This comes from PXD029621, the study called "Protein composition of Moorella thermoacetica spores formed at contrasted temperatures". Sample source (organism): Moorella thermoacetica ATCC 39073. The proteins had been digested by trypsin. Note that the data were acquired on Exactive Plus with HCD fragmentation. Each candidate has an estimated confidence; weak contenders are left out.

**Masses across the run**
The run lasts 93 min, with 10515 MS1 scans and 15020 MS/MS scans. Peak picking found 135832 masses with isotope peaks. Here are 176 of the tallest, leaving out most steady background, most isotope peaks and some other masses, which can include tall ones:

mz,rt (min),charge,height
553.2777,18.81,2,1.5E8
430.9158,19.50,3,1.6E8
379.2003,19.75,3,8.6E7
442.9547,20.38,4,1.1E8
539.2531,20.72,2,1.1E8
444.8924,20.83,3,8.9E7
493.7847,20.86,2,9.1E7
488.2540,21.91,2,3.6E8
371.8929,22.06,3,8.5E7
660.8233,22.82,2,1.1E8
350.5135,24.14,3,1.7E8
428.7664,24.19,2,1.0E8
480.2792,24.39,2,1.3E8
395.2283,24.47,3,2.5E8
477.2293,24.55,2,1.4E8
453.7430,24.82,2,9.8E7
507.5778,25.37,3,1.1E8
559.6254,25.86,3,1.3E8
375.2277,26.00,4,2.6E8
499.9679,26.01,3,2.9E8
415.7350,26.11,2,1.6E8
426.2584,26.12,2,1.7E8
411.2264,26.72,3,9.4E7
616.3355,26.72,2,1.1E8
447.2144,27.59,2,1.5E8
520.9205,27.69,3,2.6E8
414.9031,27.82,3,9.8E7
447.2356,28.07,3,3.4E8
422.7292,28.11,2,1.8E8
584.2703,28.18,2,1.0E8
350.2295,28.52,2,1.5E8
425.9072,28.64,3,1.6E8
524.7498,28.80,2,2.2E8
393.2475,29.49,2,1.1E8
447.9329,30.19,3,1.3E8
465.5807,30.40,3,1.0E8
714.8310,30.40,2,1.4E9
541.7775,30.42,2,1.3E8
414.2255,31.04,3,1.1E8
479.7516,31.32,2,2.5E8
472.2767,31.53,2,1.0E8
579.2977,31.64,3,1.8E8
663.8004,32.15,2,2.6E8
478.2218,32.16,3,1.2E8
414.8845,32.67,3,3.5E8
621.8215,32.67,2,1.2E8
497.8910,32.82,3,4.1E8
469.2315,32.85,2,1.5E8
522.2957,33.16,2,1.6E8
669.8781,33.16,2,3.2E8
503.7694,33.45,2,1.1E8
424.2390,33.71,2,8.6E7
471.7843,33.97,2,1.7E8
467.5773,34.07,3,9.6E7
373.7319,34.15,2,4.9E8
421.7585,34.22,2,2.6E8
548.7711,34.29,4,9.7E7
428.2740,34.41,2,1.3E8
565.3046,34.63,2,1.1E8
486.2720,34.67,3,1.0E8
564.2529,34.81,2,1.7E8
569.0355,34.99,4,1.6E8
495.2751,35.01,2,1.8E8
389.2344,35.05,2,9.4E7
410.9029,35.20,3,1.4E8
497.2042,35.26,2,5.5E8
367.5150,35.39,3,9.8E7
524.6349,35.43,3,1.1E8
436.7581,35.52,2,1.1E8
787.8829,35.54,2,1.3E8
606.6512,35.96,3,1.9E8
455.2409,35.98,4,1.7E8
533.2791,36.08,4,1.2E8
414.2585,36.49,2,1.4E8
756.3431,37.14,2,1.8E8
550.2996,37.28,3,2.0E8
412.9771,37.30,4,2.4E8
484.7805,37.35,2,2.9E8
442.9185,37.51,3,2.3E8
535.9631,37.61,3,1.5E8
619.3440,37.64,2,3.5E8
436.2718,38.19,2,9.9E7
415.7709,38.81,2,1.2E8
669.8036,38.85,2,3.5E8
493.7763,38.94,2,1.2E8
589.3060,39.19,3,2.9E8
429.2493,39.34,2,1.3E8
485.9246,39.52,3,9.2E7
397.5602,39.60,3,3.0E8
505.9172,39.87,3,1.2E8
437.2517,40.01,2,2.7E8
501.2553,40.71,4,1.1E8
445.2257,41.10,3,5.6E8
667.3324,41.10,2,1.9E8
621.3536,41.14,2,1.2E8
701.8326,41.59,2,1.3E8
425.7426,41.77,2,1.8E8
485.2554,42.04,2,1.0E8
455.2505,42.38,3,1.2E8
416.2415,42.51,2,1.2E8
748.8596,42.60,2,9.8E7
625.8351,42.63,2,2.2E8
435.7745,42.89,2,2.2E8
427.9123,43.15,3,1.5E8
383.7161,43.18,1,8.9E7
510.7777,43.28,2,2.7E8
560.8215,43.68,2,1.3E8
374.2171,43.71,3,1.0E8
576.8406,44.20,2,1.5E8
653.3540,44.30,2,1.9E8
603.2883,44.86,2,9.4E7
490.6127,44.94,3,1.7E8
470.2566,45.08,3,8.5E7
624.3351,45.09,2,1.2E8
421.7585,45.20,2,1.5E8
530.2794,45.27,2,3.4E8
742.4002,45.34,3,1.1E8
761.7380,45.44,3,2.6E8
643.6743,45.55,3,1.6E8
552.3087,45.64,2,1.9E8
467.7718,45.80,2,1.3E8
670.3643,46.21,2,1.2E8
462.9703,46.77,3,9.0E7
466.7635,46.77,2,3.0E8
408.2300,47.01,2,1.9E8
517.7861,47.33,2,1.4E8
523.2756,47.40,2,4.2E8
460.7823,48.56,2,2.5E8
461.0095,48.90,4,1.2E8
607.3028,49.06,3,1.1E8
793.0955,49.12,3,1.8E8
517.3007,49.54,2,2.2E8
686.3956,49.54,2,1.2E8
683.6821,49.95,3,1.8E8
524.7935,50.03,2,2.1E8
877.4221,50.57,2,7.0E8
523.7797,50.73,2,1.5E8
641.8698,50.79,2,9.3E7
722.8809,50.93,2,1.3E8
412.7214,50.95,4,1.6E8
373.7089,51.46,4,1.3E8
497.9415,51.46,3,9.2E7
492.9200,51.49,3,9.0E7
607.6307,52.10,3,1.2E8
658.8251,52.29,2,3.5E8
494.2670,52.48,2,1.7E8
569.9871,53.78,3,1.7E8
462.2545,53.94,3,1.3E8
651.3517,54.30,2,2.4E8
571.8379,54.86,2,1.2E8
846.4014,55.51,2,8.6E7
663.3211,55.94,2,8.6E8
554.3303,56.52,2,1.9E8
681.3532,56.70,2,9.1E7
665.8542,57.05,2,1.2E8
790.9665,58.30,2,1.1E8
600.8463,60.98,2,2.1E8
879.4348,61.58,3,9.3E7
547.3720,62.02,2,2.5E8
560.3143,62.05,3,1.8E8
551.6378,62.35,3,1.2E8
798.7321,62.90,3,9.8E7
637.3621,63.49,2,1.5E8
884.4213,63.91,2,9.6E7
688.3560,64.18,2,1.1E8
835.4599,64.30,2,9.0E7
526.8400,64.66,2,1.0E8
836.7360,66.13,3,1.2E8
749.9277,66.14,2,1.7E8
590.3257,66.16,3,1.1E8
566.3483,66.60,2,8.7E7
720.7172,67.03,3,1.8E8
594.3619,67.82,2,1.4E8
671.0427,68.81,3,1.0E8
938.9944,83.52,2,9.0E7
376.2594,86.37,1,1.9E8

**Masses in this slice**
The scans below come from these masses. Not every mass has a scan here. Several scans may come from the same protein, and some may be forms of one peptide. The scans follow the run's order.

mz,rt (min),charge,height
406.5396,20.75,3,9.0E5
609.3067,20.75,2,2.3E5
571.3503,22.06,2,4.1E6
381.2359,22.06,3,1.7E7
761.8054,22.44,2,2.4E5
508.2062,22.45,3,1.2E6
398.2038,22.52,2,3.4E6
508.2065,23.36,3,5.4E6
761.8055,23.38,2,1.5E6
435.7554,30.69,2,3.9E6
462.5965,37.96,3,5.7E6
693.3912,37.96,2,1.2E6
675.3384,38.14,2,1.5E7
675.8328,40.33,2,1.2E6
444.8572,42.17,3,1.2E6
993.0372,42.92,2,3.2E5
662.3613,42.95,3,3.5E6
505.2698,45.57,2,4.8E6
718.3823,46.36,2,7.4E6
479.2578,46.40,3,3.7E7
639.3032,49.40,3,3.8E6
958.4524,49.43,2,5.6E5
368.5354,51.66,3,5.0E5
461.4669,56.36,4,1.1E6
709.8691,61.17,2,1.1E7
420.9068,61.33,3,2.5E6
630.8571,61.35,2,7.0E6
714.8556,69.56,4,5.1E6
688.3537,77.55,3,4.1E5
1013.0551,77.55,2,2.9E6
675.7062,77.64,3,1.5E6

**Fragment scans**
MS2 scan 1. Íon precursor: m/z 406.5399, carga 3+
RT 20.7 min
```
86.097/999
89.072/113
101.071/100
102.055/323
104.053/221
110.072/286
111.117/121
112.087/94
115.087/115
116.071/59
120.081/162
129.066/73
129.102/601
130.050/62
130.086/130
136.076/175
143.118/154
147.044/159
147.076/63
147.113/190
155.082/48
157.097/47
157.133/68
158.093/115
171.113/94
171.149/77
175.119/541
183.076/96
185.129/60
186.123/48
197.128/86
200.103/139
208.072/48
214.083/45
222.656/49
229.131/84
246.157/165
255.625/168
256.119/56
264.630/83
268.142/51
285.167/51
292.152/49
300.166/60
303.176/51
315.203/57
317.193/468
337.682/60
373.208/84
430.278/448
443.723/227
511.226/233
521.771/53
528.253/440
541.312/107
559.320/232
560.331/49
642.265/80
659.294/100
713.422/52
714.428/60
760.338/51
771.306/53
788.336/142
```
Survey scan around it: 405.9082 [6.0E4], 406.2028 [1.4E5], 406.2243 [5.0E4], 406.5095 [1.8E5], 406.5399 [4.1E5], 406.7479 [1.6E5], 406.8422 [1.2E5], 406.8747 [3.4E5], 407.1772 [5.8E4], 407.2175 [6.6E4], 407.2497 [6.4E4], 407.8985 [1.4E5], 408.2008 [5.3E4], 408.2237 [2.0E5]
Marked peaks: 175.119 is y1; 246.157 is y2; 317.193 is y3; 430.278 is y4; 559.320 is y5; 285.167 is b2; 528.253 is b4; 264.630 is b4(2+); 659.294 is b5; 788.336 is b6; 158.093 is y1-NH3; 229.131 is y2-NH3; 300.166 is y3-NH3; 541.312 is y5-H2O; 268.142 is b2-NH3; 511.226 is b4-NH3; 255.625 is b4-H2O(2+); 256.119 is b4-NH3(2+); 642.265 is b5-NH3; 771.306 is b6-NH3; 101.071 is a1; 760.338 is a6; 157.133 is LA-CO internal; 185.129 is LA internal; 86.097 is imm L/I; 102.055 is imm E; 104.053 is imm M; 112.087 is imm R-NH3
Call: QRQDMELAAR
Probability correct: 99%

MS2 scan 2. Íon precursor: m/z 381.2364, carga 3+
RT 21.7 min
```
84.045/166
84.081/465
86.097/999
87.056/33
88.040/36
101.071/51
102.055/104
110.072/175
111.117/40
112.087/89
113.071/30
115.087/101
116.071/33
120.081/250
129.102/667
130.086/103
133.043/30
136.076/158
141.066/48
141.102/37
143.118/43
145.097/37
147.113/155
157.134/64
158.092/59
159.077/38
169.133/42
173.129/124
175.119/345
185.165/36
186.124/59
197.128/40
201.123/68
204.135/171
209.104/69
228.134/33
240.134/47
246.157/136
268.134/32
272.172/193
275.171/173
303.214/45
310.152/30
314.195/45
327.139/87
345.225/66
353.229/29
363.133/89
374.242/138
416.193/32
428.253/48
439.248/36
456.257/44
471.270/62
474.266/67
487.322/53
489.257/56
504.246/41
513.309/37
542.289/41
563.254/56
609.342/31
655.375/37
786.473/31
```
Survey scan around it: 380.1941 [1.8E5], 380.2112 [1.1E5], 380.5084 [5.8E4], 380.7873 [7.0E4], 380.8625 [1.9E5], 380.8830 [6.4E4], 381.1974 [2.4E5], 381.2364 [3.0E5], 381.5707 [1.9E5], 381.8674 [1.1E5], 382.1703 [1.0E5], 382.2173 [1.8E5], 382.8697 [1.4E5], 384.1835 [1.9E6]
Marked peaks: 147.113 is y1; 204.135 is y2; 275.171 is y3; 374.242 is y4; 487.322 is y5; 786.473 is y8; 228.134 is b2; 542.289 is b5; 655.375 is b6; 129.102 is y1-H2O; 130.086 is y1-NH3; 186.124 is y2-H2O; 513.309 is y10-NH3(2+); 428.253 is KGEI internal; 84.045 is imm E-H2O; 84.081 is imm K-NH3; 86.097 is imm L/I; 101.071 is imm Q; 102.055 is imm E
Call: VQKGEIIVAGK
Probability correct: 99%

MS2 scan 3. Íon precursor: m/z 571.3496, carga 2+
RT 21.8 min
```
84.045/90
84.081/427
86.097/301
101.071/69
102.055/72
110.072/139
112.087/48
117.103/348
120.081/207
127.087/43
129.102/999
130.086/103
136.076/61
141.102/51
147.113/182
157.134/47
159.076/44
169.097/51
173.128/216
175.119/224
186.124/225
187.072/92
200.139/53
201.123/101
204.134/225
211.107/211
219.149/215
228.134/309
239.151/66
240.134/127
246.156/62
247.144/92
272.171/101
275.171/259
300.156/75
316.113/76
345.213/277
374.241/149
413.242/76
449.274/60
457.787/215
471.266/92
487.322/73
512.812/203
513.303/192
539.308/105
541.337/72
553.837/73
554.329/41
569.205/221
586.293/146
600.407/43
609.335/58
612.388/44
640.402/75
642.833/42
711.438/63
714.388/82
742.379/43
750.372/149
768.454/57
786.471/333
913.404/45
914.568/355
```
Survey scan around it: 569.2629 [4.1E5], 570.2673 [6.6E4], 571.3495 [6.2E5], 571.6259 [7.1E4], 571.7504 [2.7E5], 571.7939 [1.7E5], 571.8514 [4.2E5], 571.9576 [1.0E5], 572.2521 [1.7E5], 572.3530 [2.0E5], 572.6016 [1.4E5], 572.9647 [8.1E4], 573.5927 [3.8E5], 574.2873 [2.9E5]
Same neutral mass as scan 2, at another charge and at about the same time. Shared peaks include that scan's b2, y1, y2, y3, y4, y5 and y8.
Marked peaks: 147.113 is y1; 204.134 is y2; 275.171 is y3; 374.241 is y4; 487.322 is y5; 600.407 is y6; 786.471 is y8; 914.568 is y9; 457.787 is y9(2+); 228.134 is b2; 768.454 is b7; 129.102 is y1-H2O; 130.086 is y1-NH3; 186.124 is y2-H2O; 711.438 is y7-H2O; 449.274 is y9-NH3(2+); 512.812 is y10-H2O(2+); 513.303 is y10-NH3(2+); 211.107 is b2-NH3; 200.139 is a2; 300.156 is GEI internal; 413.242 is GEII internal; 84.045 is imm E-H2O; 84.081 is imm K-NH3; 86.097 is imm L/I; 101.071 is imm Q; 102.055 is imm E
Call: VQKGEIIVAGK
Probability correct: 99%

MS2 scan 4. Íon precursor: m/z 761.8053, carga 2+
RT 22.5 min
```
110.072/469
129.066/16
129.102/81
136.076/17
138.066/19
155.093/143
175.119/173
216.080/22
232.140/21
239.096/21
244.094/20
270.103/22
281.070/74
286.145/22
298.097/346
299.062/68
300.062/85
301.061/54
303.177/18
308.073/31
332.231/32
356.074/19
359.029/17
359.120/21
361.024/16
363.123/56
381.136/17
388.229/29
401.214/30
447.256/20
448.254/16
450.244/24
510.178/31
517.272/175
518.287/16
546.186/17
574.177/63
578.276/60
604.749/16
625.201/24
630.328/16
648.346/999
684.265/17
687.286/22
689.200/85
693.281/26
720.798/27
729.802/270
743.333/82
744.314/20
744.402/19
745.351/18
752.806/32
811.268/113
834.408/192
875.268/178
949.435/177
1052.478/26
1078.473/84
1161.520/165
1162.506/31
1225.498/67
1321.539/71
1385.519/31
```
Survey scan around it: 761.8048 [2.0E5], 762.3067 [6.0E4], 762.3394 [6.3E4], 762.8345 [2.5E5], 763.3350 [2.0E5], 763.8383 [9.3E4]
Marked peaks: 175.119 is y1; 232.140 is y2; 303.177 is y3; 450.244 is y4; 648.346 is y6; 834.408 is y8; 949.435 is y9; 1078.473 is y10; 1225.498 is y11; 1385.519 is y12; 693.281 is y12(2+); 298.097 is b2; 574.177 is b4; 689.200 is b5; 875.268 is b7; 286.145 is y3-NH3; 630.328 is y6-H2O; 745.351 is y7-H2O; 1161.520 is y11-CH4SO; 604.749 is y11-NH3(2+); 1321.539 is y12-CH4SO; 684.265 is y12-H2O(2+); 381.136 is b3-CH4SO; 510.178 is b4-CH4SO; 625.201 is b5-CH4SO; 811.268 is b7-CH4SO; 270.103 is a2; 729.802 is precursor-CH4SO(2+); 752.806 is precursor-H2O(2+); 129.066 is AG internal; 308.073 is C(cam)M(ox) internal; 110.072 is imm H
Call: HC(cam)M(ox)EDADPTFAGR
Probability correct: 99%

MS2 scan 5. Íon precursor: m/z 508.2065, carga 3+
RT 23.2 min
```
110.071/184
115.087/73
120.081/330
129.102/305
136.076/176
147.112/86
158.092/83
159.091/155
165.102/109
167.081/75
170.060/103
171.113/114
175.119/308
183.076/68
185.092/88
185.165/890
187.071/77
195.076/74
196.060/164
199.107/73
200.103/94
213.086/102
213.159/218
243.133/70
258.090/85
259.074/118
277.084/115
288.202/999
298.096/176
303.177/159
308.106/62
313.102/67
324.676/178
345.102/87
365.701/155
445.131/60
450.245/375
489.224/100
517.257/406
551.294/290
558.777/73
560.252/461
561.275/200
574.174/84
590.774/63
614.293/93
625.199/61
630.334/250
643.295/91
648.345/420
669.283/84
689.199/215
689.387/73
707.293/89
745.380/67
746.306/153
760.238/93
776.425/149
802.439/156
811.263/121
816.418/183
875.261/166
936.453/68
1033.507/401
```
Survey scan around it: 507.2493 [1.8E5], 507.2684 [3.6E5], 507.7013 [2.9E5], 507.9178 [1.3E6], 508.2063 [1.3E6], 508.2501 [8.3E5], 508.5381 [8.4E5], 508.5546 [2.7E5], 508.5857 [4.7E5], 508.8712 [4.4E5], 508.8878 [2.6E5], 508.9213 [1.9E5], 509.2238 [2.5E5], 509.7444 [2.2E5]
Same neutral mass as scan 4, in a different charge state. The peaks in common include scan 4's b2, b4, b5, b7, y1, y3, y4 and y6.
Marked peaks: 175.119 is y1; 303.177 is y3; 450.245 is y4; 551.294 is y5; 648.345 is y6; 324.676 is y6(2+); 298.096 is b2; 445.131 is b3; 574.174 is b4; 689.199 is b5; 345.102 is b5(2+); 760.238 is b6; 875.261 is b7; 158.092 is y1-NH3; 630.334 is y6-H2O; 625.199 is b5-CH4SO; 811.263 is b7-CH4SO; 110.071 is imm H; 120.081 is imm F
Call: HC(cam)M(ox)EDADPTFAGR
Probability correct: 99%
Probably mixed in: VIEM(ox)PC(cam)SGKTDIR (3+), giving 213.159 is b2; 288.202 is y2; 689.387 is y6; 776.425 is y7; 936.453 is y8; 1033.507 is y9

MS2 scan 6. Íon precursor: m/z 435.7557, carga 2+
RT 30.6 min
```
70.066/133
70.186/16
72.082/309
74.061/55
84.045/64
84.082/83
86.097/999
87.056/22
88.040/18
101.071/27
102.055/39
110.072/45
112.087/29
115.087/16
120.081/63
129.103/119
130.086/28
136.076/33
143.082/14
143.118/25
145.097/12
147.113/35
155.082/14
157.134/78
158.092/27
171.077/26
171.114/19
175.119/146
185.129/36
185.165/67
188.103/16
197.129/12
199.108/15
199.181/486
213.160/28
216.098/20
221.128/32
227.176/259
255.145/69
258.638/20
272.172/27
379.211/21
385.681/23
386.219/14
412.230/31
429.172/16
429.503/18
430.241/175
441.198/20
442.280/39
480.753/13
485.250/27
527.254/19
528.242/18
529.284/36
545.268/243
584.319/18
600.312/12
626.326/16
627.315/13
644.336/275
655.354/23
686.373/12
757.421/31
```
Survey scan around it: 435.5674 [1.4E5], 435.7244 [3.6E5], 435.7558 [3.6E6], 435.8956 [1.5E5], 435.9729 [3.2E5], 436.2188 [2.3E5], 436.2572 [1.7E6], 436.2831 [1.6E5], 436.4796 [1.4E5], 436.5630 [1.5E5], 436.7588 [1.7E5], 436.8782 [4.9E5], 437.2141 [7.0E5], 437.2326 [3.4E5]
Marked peaks: 175.119 is y1; 686.373 is y6; 757.421 is y7; 379.211 is y7(2+); 185.129 is b2; 158.092 is y1-NH3; 157.134 is a2; 70.066 is imm P; 74.061 is imm T; 84.045 is imm E-H2O; 86.097 is imm L/I; 102.055 is imm E; 112.087 is imm R-NH3
Call: LATPELAR
Probability correct: 75%

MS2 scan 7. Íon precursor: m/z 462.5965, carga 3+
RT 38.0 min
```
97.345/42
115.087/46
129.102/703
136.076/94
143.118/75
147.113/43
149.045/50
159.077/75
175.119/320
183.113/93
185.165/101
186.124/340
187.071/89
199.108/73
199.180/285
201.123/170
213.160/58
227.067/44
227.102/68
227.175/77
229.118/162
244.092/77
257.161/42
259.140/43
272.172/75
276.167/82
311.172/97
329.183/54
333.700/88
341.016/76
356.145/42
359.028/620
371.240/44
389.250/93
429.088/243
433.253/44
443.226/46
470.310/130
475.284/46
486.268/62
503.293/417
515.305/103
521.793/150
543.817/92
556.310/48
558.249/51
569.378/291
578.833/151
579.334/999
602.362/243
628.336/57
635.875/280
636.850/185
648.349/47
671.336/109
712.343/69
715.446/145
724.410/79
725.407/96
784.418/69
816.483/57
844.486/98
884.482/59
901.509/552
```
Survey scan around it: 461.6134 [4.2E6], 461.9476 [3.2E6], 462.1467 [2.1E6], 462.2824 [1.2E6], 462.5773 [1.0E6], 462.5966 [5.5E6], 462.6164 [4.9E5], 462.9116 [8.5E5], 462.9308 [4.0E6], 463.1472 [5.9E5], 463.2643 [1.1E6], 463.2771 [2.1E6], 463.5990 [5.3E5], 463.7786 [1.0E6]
Marked peaks: 175.119 is y1; 276.167 is y2; 389.250 is y3; 503.293 is y4; 602.362 is y5; 715.446 is y6; 844.486 is y7; 901.509 is y8; 515.305 is y9(2+); 543.817 is y10(2+); 579.334 is y11(2+); 636.850 is y12(2+); 229.118 is b2; 671.336 is b7; 784.418 is b8; 259.140 is y2-NH3; 371.240 is y3-H2O; 186.124 is y3-H2O(2+); 486.268 is y4-NH3; 884.482 is y8-NH3; 628.336 is y12-NH3(2+); 201.123 is a2; 159.077 is DA-CO internal; 185.165 is IV-CO internal; 187.071 is DA internal; 213.160 is IV internal; 244.092 is DAG internal; 257.161 is AGK internal; 311.172 is NLT-H2O internal; 329.183 is NLT internal
Call: IDAGKGEIVNLTR
Probability correct: 99%

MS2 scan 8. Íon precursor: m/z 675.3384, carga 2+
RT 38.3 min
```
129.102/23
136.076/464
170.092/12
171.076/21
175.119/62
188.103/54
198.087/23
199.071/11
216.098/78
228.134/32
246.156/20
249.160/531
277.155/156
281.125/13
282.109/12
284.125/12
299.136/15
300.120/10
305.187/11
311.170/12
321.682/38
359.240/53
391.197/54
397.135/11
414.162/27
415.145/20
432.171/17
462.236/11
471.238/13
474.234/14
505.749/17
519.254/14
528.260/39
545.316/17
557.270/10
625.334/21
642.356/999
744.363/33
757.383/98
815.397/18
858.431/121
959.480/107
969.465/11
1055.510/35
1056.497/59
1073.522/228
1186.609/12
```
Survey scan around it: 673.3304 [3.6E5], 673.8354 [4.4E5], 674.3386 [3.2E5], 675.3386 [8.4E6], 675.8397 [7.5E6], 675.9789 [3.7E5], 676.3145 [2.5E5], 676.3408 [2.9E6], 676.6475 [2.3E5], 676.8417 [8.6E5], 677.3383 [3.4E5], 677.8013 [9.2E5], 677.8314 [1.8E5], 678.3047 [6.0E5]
Marked peaks: 175.119 is y1; 246.156 is y2; 359.240 is y3; 642.356 is y6; 321.682 is y6(2+); 757.383 is y7; 858.431 is y8; 959.480 is y9; 1073.522 is y10; 1186.609 is y11; 277.155 is b2; 391.197 is b3; 625.334 is y6-NH3; 471.238 is y9-H2O(2+); 1055.510 is y10-H2O; 1056.497 is y10-NH3; 528.260 is y10-H2O(2+); 474.234 is b4-H2O; 249.160 is a2; 188.103 is NT-CO internal; 198.087 is NT-H2O internal; 216.098 is NT internal; 228.134 is LN internal; 284.125 is PGE internal; 432.171 is NTTD internal; 136.076 is imm Y
Call: YLNTTDPGELAR
Probability correct: 99%

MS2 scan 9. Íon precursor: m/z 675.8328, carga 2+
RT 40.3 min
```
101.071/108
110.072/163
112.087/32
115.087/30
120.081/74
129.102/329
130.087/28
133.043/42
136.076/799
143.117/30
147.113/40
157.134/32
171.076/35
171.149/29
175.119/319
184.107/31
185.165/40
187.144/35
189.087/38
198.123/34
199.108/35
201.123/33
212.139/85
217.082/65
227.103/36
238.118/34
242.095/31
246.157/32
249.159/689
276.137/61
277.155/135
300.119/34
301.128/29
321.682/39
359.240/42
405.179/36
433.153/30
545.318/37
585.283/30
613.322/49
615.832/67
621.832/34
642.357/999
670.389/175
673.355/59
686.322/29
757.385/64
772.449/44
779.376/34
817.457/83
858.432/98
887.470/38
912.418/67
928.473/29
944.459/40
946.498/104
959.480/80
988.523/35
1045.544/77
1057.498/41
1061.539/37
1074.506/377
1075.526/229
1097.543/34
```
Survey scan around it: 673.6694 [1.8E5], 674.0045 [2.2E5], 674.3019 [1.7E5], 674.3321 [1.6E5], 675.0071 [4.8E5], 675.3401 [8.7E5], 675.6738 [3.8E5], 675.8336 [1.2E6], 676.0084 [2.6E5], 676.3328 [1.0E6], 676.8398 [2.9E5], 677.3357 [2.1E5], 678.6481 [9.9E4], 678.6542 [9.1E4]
Relative to scan 8, the neutral mass is about 0.99 Da heavier. Recurring here: scan 8's y1, y2, y3, y6, y6(2+), y7, y8 and y9. Shifted by that mass: that scan's y10 to 1074.506.
Marked peaks: 175.119 is y1; 246.157 is y2; 359.240 is y3; 642.357 is y6; 321.682 is y6(2+); 757.385 is y7; 858.432 is y8; 959.480 is y9; 1074.506 is y10; 277.155 is b2; 249.159 is a2; 189.087 is N(deam)T-CO internal; 217.082 is N(deam)T internal; 112.087 is imm R-NH3; 136.076 is imm Y
Call: YLN(deam)TTDPGELAR
Probability correct: 99%

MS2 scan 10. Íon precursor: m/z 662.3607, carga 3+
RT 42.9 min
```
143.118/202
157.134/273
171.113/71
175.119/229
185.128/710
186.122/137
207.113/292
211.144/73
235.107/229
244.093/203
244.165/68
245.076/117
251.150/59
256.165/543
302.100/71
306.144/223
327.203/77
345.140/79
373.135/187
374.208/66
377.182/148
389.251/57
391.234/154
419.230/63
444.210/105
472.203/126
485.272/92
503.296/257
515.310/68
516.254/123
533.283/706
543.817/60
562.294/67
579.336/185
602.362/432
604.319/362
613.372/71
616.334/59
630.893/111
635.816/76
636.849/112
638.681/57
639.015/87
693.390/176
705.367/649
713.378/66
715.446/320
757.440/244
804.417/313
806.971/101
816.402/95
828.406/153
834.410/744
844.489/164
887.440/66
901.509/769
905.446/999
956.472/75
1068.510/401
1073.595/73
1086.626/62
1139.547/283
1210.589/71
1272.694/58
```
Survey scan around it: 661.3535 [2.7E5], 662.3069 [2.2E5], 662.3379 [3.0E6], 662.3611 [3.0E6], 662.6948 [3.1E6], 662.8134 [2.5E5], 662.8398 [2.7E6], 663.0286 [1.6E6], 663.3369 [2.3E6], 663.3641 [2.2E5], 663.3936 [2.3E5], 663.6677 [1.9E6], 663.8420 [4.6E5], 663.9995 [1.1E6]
Against scan 7, the neutral mass is about 599.29 Da heavier. The peaks in common include that scan's y5, y6, y7, y8, y9(2+), y10(2+), y11(2+) and y12(2+). Moved by the same mass: scan 7's b2 to 828.406 (b8 here).
Marked peaks: 175.119 is y1; 389.251 is y3; 503.296 is y4; 602.362 is y5; 715.446 is y6; 844.489 is y7; 901.509 is y8; 515.310 is y9(2+); 1086.626 is y10; 543.817 is y10(2+); 579.336 is y11(2+); 1272.694 is y12; 636.849 is y12(2+); 693.390 is y13(2+); 757.440 is y14(2+); 806.971 is y15(2+); 638.681 is y18(3+); 244.093 is b3; 373.135 is b4; 472.203 is b5; 713.378 is b7; 828.406 is b8; 956.472 is b10; 635.816 is b13(2+); 186.122 is y3-H2O(2+); 562.294 is b12-H2O(2+); 345.140 is a4; 444.210 is a5; 302.100 is GDE internal; 327.203 is IVN internal; 639.015 is y18(3+) 13C
Call: AGDEVKIDAGKGEIVNLTR
Probability correct: 99%
Probably mixed in: LAAYAETAPFNR (2+), giving 185.128 is b2; 256.165 is b3; 419.230 is b4; 533.283 is y4; 604.319 is y5; 705.367 is y6; 834.410 is y7; 905.446 is y8; 1068.510 is y9; 1139.547 is y10; 1210.589 is y11

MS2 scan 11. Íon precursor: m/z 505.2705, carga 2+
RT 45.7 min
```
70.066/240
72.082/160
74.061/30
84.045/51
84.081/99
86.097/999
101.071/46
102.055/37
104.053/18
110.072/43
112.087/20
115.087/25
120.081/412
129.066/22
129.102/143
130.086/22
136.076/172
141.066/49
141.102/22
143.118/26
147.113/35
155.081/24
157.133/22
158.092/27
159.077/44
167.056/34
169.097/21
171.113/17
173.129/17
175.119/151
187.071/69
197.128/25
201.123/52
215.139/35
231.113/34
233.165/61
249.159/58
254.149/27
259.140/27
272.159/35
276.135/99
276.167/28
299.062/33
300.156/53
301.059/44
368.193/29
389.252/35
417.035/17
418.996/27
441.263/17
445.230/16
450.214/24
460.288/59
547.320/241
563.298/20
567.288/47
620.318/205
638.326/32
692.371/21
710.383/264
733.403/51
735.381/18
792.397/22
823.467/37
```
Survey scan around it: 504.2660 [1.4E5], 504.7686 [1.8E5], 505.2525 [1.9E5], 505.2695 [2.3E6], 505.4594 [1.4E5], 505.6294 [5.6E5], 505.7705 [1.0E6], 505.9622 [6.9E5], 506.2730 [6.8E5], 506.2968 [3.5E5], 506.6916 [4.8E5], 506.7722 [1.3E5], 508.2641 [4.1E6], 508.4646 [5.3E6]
Marked peaks: 175.119 is y1; 276.167 is y2; 389.252 is y3; 460.288 is y4; 547.320 is y5; 710.383 is y6; 823.467 is y7; 187.071 is b2; 300.156 is b3; 158.092 is y1-NH3; 259.140 is y2-NH3; 692.371 is y6-H2O; 159.077 is a2; 272.159 is a3; 197.128 is LT-H2O internal; 215.139 is LT internal; 74.061 is imm T; 86.097 is imm L/I; 112.087 is imm R-NH3; 136.076 is imm Y
Call: ADIYSALTR
Probability correct: 99%
Probably mixed in: LKTLGLPGPAGYATR (3+), giving 567.288 is y5; 638.326 is y6; 735.381 is y7; 792.397 is y8

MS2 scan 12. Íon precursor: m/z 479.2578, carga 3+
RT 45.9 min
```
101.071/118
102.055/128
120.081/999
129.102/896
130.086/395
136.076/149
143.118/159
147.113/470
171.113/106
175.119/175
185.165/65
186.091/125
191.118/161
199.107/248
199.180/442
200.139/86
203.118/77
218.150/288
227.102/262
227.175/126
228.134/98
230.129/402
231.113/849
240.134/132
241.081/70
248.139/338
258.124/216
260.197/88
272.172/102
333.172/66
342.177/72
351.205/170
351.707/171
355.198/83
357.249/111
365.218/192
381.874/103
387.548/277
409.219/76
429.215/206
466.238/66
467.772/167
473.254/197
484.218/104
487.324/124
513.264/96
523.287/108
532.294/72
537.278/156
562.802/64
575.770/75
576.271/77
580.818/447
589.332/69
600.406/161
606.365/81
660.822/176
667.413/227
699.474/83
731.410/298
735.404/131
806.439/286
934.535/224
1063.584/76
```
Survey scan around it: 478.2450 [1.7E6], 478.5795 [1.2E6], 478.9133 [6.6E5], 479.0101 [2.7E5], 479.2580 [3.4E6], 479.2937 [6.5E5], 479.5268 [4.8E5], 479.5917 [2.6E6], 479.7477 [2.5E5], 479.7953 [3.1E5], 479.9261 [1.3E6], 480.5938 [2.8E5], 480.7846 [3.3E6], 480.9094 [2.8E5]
Marked peaks: 147.113 is y1; 218.150 is y2; 365.218 is y3; 606.365 is y5; 735.404 is y6; 806.439 is y7; 934.535 is y8; 467.772 is y8(2+); 1063.584 is y9; 532.294 is y9(2+); 355.198 is y9(3+); 580.818 is y10(2+); 387.548 is y10(3+); 129.102 is y1-H2O; 130.086 is y1-NH3; 200.139 is y2-H2O; 589.332 is y5-NH3; 523.287 is y9-H2O(2+); 258.124 is b2-H2O; 484.218 is b4-H2O; 342.177 is b6-H2O(2+); 101.071 is a1; 248.139 is a2; 473.254 is precursor-H2O(3+); 102.055 is imm E; 120.081 is imm F
Call: QFPEKAEQLFAK
Probability correct: 99%

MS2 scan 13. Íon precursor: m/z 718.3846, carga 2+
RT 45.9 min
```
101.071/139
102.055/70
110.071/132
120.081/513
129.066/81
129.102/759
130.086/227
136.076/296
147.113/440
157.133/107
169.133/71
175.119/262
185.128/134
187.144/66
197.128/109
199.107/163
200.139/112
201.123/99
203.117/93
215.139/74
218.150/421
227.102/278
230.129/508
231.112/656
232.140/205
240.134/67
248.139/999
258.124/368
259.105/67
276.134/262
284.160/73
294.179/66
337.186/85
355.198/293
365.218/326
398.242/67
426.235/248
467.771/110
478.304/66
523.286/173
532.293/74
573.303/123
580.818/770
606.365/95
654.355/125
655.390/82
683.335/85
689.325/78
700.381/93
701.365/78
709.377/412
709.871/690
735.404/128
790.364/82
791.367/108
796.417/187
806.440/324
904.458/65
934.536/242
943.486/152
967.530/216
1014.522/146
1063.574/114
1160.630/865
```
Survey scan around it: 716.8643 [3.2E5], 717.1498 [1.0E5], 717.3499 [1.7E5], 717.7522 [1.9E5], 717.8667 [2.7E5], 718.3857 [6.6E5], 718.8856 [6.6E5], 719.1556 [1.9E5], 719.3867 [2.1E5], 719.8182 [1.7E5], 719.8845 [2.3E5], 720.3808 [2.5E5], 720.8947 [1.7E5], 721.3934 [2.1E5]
The same neutral mass as scan 12, in a different charge state and at about the same time. Shared peaks include that scan's y5, y6, y7, y8, y8(2+), y9, y9(2+) and y10(2+).
Marked peaks: 147.113 is y1; 218.150 is y2; 365.218 is y3; 478.304 is y4; 606.365 is y5; 735.404 is y6; 806.440 is y7; 934.536 is y8; 467.771 is y8(2+); 1063.574 is y9; 532.293 is y9(2+); 1160.630 is y10; 580.818 is y10(2+); 654.355 is y11(2+); 276.134 is b2; 701.365 is b6; 129.102 is y1-H2O; 130.086 is y1-NH3; 200.139 is y2-H2O; 201.123 is y2-NH3; 523.286 is y9-H2O(2+); 258.124 is b2-H2O; 259.105 is b2-NH3; 101.071 is a1; 248.139 is a2; 709.377 is precursor-H2O(2+); 709.871 is precursor-NH3(2+); 199.107 is PE-CO internal; 227.102 is PE internal; 337.186 is PEK-H2O internal; 355.198 is PEK internal; 426.235 is PEKA internal; 683.335 is PEKAEQ internal; 102.055 is imm E; 120.081 is imm F
Call: QFPEKAEQLFAK
Probability correct: 99%

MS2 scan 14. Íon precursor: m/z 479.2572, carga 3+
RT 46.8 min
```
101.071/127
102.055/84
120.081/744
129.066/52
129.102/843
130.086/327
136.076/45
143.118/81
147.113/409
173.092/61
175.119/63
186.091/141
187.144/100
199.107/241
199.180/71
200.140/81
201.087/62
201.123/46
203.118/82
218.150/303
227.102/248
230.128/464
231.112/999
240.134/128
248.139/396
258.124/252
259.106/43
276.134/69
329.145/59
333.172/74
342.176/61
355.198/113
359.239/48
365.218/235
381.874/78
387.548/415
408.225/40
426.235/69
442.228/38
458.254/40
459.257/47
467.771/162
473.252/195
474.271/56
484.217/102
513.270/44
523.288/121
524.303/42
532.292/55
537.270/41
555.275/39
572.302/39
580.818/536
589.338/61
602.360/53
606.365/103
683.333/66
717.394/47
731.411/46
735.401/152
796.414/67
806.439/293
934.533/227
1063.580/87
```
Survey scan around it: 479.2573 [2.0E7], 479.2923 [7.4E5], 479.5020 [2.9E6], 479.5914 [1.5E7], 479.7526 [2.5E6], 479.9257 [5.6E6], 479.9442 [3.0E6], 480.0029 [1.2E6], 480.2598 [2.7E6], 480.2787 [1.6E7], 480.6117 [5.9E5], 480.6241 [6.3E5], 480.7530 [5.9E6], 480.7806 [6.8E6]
The same precursor as scan 12. The peaks in common include scan 12's y7, y8, y8(2+), y9, y9(2+), y9(3+), y10(2+) and y10(3+).
Marked peaks: 147.113 is y1; 218.150 is y2; 365.218 is y3; 606.365 is y5; 735.401 is y6; 806.439 is y7; 934.533 is y8; 467.771 is y8(2+); 1063.580 is y9; 532.292 is y9(2+); 355.198 is y9(3+); 580.818 is y10(2+); 387.548 is y10(3+); 276.134 is b2; 129.102 is y1-H2O; 130.086 is y1-NH3; 200.140 is y2-H2O; 201.123 is y2-NH3; 589.338 is y5-NH3; 717.394 is y6-H2O; 459.257 is y8-NH3(2+); 523.288 is y9-H2O(2+); 572.302 is y10-NH3(2+); 258.124 is b2-H2O; 259.106 is b2-NH3; 484.217 is b4-H2O; 342.176 is b6-H2O(2+); 101.071 is a1; 248.139 is a2; 473.252 is precursor-H2O(3+); 173.092 is AE-CO internal; 199.107 is PE-CO internal; 201.087 is AE internal; 227.102 is PE internal; 329.145 is AEQ internal; 426.235 is PEKA internal; 442.228 is AEQL internal; 555.275 is PEKAE internal; 683.333 is PEKAEQ internal; 102.055 is imm E; 120.081 is imm F
Call: QFPEKAEQLFAK
Probability correct: 99%

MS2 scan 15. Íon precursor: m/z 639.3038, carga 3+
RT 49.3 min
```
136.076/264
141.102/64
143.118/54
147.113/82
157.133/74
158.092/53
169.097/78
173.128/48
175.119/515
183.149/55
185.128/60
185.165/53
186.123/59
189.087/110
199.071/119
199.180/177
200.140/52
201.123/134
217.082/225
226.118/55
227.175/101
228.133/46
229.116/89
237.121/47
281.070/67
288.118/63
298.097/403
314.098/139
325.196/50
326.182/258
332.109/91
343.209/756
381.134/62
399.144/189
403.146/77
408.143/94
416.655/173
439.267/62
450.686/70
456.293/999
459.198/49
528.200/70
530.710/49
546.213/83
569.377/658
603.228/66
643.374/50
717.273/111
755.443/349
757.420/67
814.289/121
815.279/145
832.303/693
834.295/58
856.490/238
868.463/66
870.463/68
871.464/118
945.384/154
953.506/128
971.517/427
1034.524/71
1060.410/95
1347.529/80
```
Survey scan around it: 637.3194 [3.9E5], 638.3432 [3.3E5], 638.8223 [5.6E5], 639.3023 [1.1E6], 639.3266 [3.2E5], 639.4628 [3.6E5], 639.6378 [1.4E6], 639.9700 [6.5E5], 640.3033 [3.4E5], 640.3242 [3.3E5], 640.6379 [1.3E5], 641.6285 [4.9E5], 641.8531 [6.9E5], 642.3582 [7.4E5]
Marked peaks: 175.119 is y1; 343.209 is y3; 456.293 is y4; 569.377 is y5; 755.443 is y7; 856.490 is y8; 971.517 is y9; 298.097 is b2; 399.144 is b3; 546.213 is b4; 717.273 is b6; 832.303 is b7; 416.655 is b7(2+); 945.384 is b8; 1060.410 is b9; 530.710 is b9(2+); 1347.529 is b12; 158.092 is y1-NH3; 325.196 is y3-H2O; 326.182 is y3-NH3; 439.267 is y4-NH3; 953.506 is y9-H2O; 381.134 is b3-H2O; 528.200 is b4-H2O; 814.289 is b7-H2O; 815.279 is b7-NH3; 408.143 is b7-NH3(2+); 141.102 is PA-CO internal; 157.133 is AI-CO internal; 169.097 is PA internal; 185.128 is AI internal; 189.087 is DT-CO internal; 199.071 is DT-H2O internal; 199.180 is II-CO internal; 201.123 is DI-CO internal; 217.082 is DT internal; 227.175 is II internal; 229.116 is DI internal; 288.118 is TDA internal; 314.098 is DTD-H2O internal; 332.109 is DTD internal; 403.146 is DTDA internal
Call: C(cam)HTFGNDIDTDAIIPAR
Probability correct: 99%

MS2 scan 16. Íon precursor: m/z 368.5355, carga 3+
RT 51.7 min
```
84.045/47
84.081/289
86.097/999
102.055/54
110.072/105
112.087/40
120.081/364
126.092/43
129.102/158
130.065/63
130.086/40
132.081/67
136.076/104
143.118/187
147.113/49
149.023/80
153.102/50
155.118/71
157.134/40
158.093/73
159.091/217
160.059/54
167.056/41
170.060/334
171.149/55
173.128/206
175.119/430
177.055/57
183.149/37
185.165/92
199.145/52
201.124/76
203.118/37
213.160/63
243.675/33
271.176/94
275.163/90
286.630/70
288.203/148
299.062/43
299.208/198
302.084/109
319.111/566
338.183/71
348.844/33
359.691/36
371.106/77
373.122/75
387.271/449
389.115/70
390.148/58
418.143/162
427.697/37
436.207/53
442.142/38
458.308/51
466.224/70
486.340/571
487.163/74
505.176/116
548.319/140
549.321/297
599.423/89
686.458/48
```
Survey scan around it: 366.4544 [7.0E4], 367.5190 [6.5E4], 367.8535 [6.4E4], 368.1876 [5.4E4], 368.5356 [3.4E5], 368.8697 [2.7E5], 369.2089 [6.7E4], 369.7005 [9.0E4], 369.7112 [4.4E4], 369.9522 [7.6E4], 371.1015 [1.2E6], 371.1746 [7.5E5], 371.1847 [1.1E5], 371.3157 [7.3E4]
Marked peaks: nothing assigned
Call: unknown

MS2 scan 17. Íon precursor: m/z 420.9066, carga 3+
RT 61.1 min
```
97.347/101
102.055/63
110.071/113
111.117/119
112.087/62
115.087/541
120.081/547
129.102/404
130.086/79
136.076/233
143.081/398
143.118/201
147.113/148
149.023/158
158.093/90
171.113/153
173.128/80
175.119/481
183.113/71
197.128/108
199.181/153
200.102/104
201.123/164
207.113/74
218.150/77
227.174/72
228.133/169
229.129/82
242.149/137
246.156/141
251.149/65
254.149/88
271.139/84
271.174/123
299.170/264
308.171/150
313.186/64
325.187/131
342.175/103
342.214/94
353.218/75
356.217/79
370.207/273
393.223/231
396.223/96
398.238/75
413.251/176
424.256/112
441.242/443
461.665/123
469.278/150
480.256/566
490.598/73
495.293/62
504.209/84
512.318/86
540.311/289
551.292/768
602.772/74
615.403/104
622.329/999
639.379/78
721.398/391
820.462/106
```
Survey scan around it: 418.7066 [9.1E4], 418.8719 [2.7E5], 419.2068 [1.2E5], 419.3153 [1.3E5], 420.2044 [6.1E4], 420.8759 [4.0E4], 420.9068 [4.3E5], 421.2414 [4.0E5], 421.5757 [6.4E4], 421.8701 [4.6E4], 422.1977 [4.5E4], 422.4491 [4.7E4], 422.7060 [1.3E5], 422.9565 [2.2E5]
Marked peaks: 175.119 is y1; 246.156 is y2; 393.223 is y3; 480.256 is y4; 551.292 is y5; 622.329 is y6; 721.398 is y7; 820.462 is y8; 143.081 is b2; 200.102 is b3; 299.170 is b4; 370.207 is b5; 441.242 is b6; 540.311 is b7; 639.379 is b8; 158.093 is y1-NH3; 229.129 is y2-NH3; 115.087 is a2; 271.174 is a4; 342.214 is a5; 413.251 is a6; 512.318 is a7; 143.118 is VA-CO internal; 171.113 is VA internal; 228.133 is AGV internal; 242.149 is VAA internal; 112.087 is imm R-NH3; 120.081 is imm F
Call: AAGVAAVVAASFAR
Probability correct: 99%

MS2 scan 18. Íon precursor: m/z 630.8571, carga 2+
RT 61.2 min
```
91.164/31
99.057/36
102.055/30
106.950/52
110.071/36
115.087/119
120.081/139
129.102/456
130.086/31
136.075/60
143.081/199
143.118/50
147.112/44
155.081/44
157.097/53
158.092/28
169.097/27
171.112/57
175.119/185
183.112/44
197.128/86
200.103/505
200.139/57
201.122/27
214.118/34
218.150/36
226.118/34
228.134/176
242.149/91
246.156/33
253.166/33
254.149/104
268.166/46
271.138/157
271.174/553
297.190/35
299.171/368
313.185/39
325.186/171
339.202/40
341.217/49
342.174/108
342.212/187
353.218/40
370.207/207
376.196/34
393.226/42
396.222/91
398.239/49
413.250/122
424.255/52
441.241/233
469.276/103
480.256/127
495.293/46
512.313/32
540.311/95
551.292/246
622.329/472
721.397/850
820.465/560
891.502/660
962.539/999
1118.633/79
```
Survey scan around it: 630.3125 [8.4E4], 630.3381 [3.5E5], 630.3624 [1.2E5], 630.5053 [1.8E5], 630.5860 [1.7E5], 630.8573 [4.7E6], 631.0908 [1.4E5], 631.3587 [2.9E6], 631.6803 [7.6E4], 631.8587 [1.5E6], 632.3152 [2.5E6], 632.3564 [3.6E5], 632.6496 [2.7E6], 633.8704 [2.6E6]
Same neutral mass as scan 17, at another charge and at about the same time. Shared peaks include scan 17's y1, y2, y3, y4, y5, y6, y7 and y8.
Marked peaks: 175.119 is y1; 246.156 is y2; 393.226 is y3; 480.256 is y4; 551.292 is y5; 622.329 is y6; 721.397 is y7; 820.465 is y8; 891.502 is y9; 962.539 is y10; 1118.633 is y12; 143.081 is b2; 200.103 is b3; 299.171 is b4; 370.207 is b5; 441.241 is b6; 540.311 is b7; 158.092 is y1-NH3; 376.196 is y3-NH3; 115.087 is a2; 271.174 is a4; 342.212 is a5; 413.250 is a6; 129.102 is GV-CO internal; 143.118 is VA-CO internal; 157.097 is GV internal; 171.112 is VA internal; 228.134 is AGV internal; 242.149 is VAA internal; 341.217 is VAAV internal; 120.081 is imm F
Call: AAGVAAVVAASFAR
Probability correct: 99%

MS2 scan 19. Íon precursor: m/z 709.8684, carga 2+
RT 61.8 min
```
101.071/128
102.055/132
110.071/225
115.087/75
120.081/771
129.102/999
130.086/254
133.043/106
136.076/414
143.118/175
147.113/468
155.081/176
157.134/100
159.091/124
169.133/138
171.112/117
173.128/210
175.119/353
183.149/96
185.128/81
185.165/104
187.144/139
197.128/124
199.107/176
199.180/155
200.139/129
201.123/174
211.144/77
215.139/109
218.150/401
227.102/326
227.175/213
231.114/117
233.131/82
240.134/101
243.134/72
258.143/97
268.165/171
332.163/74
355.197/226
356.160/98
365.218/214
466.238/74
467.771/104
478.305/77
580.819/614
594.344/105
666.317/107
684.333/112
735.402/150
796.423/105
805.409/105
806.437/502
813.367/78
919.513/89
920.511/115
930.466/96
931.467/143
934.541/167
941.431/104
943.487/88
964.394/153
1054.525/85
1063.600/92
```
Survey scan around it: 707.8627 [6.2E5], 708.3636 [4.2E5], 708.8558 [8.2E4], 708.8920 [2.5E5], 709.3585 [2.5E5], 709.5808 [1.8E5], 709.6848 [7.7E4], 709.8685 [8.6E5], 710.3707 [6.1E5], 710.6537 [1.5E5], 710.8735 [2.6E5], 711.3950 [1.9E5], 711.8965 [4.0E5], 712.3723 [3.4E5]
Against scan 14, this peptide measures about 17.03 Da lighter. The peaks in common include scan 14's y1, y2, y3, y6, y7, y8, y8(2+) and y10(2+).
Marked peaks: 147.113 is y1; 218.150 is y2; 365.218 is y3; 478.305 is y4; 735.402 is y6; 806.437 is y7; 934.541 is y8; 467.771 is y8(2+); 580.819 is y10(2+); 356.160 is b3; 684.333 is b6; 941.431 is b8; 1054.525 is b9; 129.102 is y1-H2O; 130.086 is y1-NH3; 200.139 is y2-H2O; 201.123 is y2-NH3; 666.317 is b6-H2O; 231.114 is a2; 355.197 is PEK internal; 101.071 is imm Q; 102.055 is imm E; 120.081 is imm F
Call: (pyro)-QFPEKAEQLFAK
Probability correct: 99%

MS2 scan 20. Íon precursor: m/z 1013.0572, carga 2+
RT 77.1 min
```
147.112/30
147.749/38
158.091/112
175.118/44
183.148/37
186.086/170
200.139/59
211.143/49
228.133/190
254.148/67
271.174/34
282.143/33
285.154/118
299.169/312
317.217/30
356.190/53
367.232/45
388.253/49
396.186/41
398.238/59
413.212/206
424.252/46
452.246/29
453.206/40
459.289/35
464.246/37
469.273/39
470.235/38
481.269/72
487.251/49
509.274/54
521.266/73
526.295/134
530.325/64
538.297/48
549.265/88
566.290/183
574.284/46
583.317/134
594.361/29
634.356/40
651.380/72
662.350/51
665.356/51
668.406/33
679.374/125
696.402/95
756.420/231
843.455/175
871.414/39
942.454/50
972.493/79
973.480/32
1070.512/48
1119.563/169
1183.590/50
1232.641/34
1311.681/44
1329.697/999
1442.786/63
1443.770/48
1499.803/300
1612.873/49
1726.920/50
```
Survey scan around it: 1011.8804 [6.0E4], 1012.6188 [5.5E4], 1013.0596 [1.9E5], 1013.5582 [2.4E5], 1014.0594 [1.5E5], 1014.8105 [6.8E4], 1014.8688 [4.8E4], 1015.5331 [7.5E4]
Marked peaks: 147.112 is y1; 317.217 is y3; 388.253 is y4; 459.289 is y5; 530.325 is y6; 756.420 is y8; 843.455 is y9; 972.493 is y10; 1119.563 is y11; 1232.641 is y12; 1329.697 is y13; 665.356 is y13(2+); 1442.786 is y14; 1499.803 is y15; 1612.873 is y16; 1726.920 is y17; 186.086 is b2; 299.169 is b3; 413.212 is b4; 526.295 is b5; 583.317 is b6; 696.402 is b7; 1311.681 is y13-H2O; 282.143 is b3-NH3; 396.186 is b4-NH3; 509.274 is b5-NH3; 566.290 is b6-NH3; 679.374 is b7-NH3; 158.091 is a2; 271.174 is a3; 668.406 is a7; 183.148 is LP-CO internal; 200.139 is IN-CO internal; 211.143 is LP internal; 228.133 is IN internal; 285.154 is NIG internal; 398.238 is INIG internal; 487.251 is PIFE internal; 574.284 is PIFES internal
Call: NAINIGLPIFESPEAAAGIK
Probability correct: 99%

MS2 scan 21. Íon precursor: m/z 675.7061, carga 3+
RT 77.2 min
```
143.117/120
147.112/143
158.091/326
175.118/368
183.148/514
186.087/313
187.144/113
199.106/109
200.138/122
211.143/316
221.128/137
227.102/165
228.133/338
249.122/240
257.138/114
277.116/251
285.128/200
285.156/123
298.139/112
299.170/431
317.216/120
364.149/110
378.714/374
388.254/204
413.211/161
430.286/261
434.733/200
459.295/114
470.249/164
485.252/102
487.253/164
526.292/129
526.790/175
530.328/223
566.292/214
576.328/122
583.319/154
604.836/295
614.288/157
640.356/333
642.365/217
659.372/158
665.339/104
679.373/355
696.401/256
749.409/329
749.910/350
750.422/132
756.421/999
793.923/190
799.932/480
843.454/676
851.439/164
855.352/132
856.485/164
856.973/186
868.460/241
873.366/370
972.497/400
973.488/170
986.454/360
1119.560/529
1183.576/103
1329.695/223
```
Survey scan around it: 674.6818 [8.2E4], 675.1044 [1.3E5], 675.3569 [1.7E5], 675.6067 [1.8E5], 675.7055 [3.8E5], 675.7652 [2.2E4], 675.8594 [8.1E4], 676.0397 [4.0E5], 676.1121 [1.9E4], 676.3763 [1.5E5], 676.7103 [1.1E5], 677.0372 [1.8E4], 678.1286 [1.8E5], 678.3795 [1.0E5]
The same neutral mass as scan 20, in a different charge state and at about the same time. The peaks in common include scan 20's y4, y5, y6, y8, y9, y10, y11 and y13.
Marked peaks: 147.112 is y1; 317.216 is y3; 388.254 is y4; 459.295 is y5; 530.328 is y6; 659.372 is y7; 756.421 is y8; 378.714 is y8(2+); 843.454 is y9; 972.497 is y10; 1119.560 is y11; 1329.695 is y13; 186.087 is b2; 299.170 is b3; 413.211 is b4; 526.292 is b5; 583.319 is b6; 696.401 is b7; 566.292 is b6-NH3; 679.373 is b7-NH3; 158.091 is a2; 183.148 is LP-CO internal; 199.106 is PE-CO internal; 200.138 is IN-CO internal; 211.143 is LP internal; 227.102 is PE internal; 228.133 is IN internal; 249.122 is FE-CO internal; 277.116 is FE internal; 285.156 is NIG internal; 298.139 is PEA internal; 364.149 is FES internal; 487.253 is PIFE internal
Call: NAINIGLPIFESPEAAAGIK
Probability correct: 99%

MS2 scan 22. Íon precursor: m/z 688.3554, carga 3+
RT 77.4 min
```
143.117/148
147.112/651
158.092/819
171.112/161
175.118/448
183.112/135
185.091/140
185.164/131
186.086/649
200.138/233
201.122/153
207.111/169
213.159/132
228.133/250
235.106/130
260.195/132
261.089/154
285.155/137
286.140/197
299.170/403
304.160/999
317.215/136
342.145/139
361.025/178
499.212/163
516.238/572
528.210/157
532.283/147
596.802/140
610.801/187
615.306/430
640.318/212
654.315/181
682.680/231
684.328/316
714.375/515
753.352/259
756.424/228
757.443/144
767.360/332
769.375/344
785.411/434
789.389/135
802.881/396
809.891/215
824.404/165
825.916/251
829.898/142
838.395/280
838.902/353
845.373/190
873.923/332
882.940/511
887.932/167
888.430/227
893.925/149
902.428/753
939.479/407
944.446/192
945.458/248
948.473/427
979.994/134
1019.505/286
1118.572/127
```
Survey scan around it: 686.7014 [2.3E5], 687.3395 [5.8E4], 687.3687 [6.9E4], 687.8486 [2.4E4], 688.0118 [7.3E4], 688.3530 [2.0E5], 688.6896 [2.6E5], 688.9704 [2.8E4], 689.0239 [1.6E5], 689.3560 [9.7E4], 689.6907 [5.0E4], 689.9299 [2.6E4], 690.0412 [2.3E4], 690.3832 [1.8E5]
Marked peaks: 147.112 is y1; 260.195 is y2; 317.215 is y3; 756.424 is y8; 684.328 is y13(2+); 769.375 is y15(2+); 825.916 is y16(2+); 882.940 is y17(2+); 939.479 is y18(2+); 186.086 is b2; 299.170 is b3; 873.923 is y17-H2O(2+); 158.092 is a2; 682.680 is precursor-NH3(3+); 285.155 is NIG internal
Call: NAINIGLPIFESPEAAAGIK + a calcium ion in place of two protons (+37.947 Da) (site open)
Probability correct: 40%

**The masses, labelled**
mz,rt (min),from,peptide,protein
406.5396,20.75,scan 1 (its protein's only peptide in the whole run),QRQDMELAAR,Carbonic anhydrase (Q2RJ48) (rests on one peptide)
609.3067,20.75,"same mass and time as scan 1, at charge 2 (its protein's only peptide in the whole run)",QRQDMELAAR,Carbonic anhydrase (Q2RJ48) (rests on one peptide)
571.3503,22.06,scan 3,VQKGEIIVAGK,leuD
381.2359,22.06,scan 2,VQKGEIIVAGK,leuD
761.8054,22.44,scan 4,HC(cam)M(ox)EDADPTFAGR,leuD
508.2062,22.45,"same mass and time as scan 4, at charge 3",HC(cam)M(ox)EDADPTFAGR,leuD
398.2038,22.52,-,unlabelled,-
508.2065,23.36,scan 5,HC(cam)M(ox)EDADPTFAGR,leuD
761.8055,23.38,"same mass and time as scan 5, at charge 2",HC(cam)M(ox)EDADPTFAGR,leuD
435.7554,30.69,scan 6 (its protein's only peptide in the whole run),LATPELAR (uncertain),"cysteine-S-conjugate beta-lyase (Q2RH03), if the peptide is right (rests on one peptide)"
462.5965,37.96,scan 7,IDAGKGEIVNLTR,leuD
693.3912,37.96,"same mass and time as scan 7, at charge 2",IDAGKGEIVNLTR,leuD
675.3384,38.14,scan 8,YLNTTDPGELAR,leuD
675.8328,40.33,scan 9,YLN(deam)TTDPGELAR,leuD
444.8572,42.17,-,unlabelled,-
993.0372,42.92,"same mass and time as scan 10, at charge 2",AGDEVKIDAGKGEIVNLTR,leuD
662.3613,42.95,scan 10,AGDEVKIDAGKGEIVNLTR,leuD
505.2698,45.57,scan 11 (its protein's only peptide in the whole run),ADIYSALTR,Late competence development protein ComFB (Q2RMC9) (rests on one peptide)
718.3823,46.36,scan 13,QFPEKAEQLFAK,Moth_0064
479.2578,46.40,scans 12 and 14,QFPEKAEQLFAK,Moth_0064
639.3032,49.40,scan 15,C(cam)HTFGNDIDTDAIIPAR,leuD
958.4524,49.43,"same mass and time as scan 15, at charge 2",C(cam)HTFGNDIDTDAIIPAR,leuD
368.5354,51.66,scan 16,unlabelled,-
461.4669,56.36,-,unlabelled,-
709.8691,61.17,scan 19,(pyro)-QFPEKAEQLFAK,Moth_0064
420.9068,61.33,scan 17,AAGVAAVVAASFAR,leuD
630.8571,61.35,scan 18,AAGVAAVVAASFAR,leuD
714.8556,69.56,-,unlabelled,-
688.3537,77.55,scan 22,"NAINIGLPIFESPEAAAGIK, carrying a calcium ion in place of two protons (+37.947 Da) at an undetermined site (only a guess)","leuD, if the peptide is right"
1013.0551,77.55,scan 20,NAINIGLPIFESPEAAAGIK,leuD
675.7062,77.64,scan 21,NAINIGLPIFESPEAAAGIK,leuD

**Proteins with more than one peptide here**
- Scans 2, 3, 4, 5, 7, 8, 9, 10, 15, 17, 18, 20 and 21: 8 peptides of 3-isopropylmalate dehydratase small subunit (leuD, Q2RG99). These scans cover residues 7-59, 76-89 and 94-132 of its 166 residues. Scan 22 may belong here too.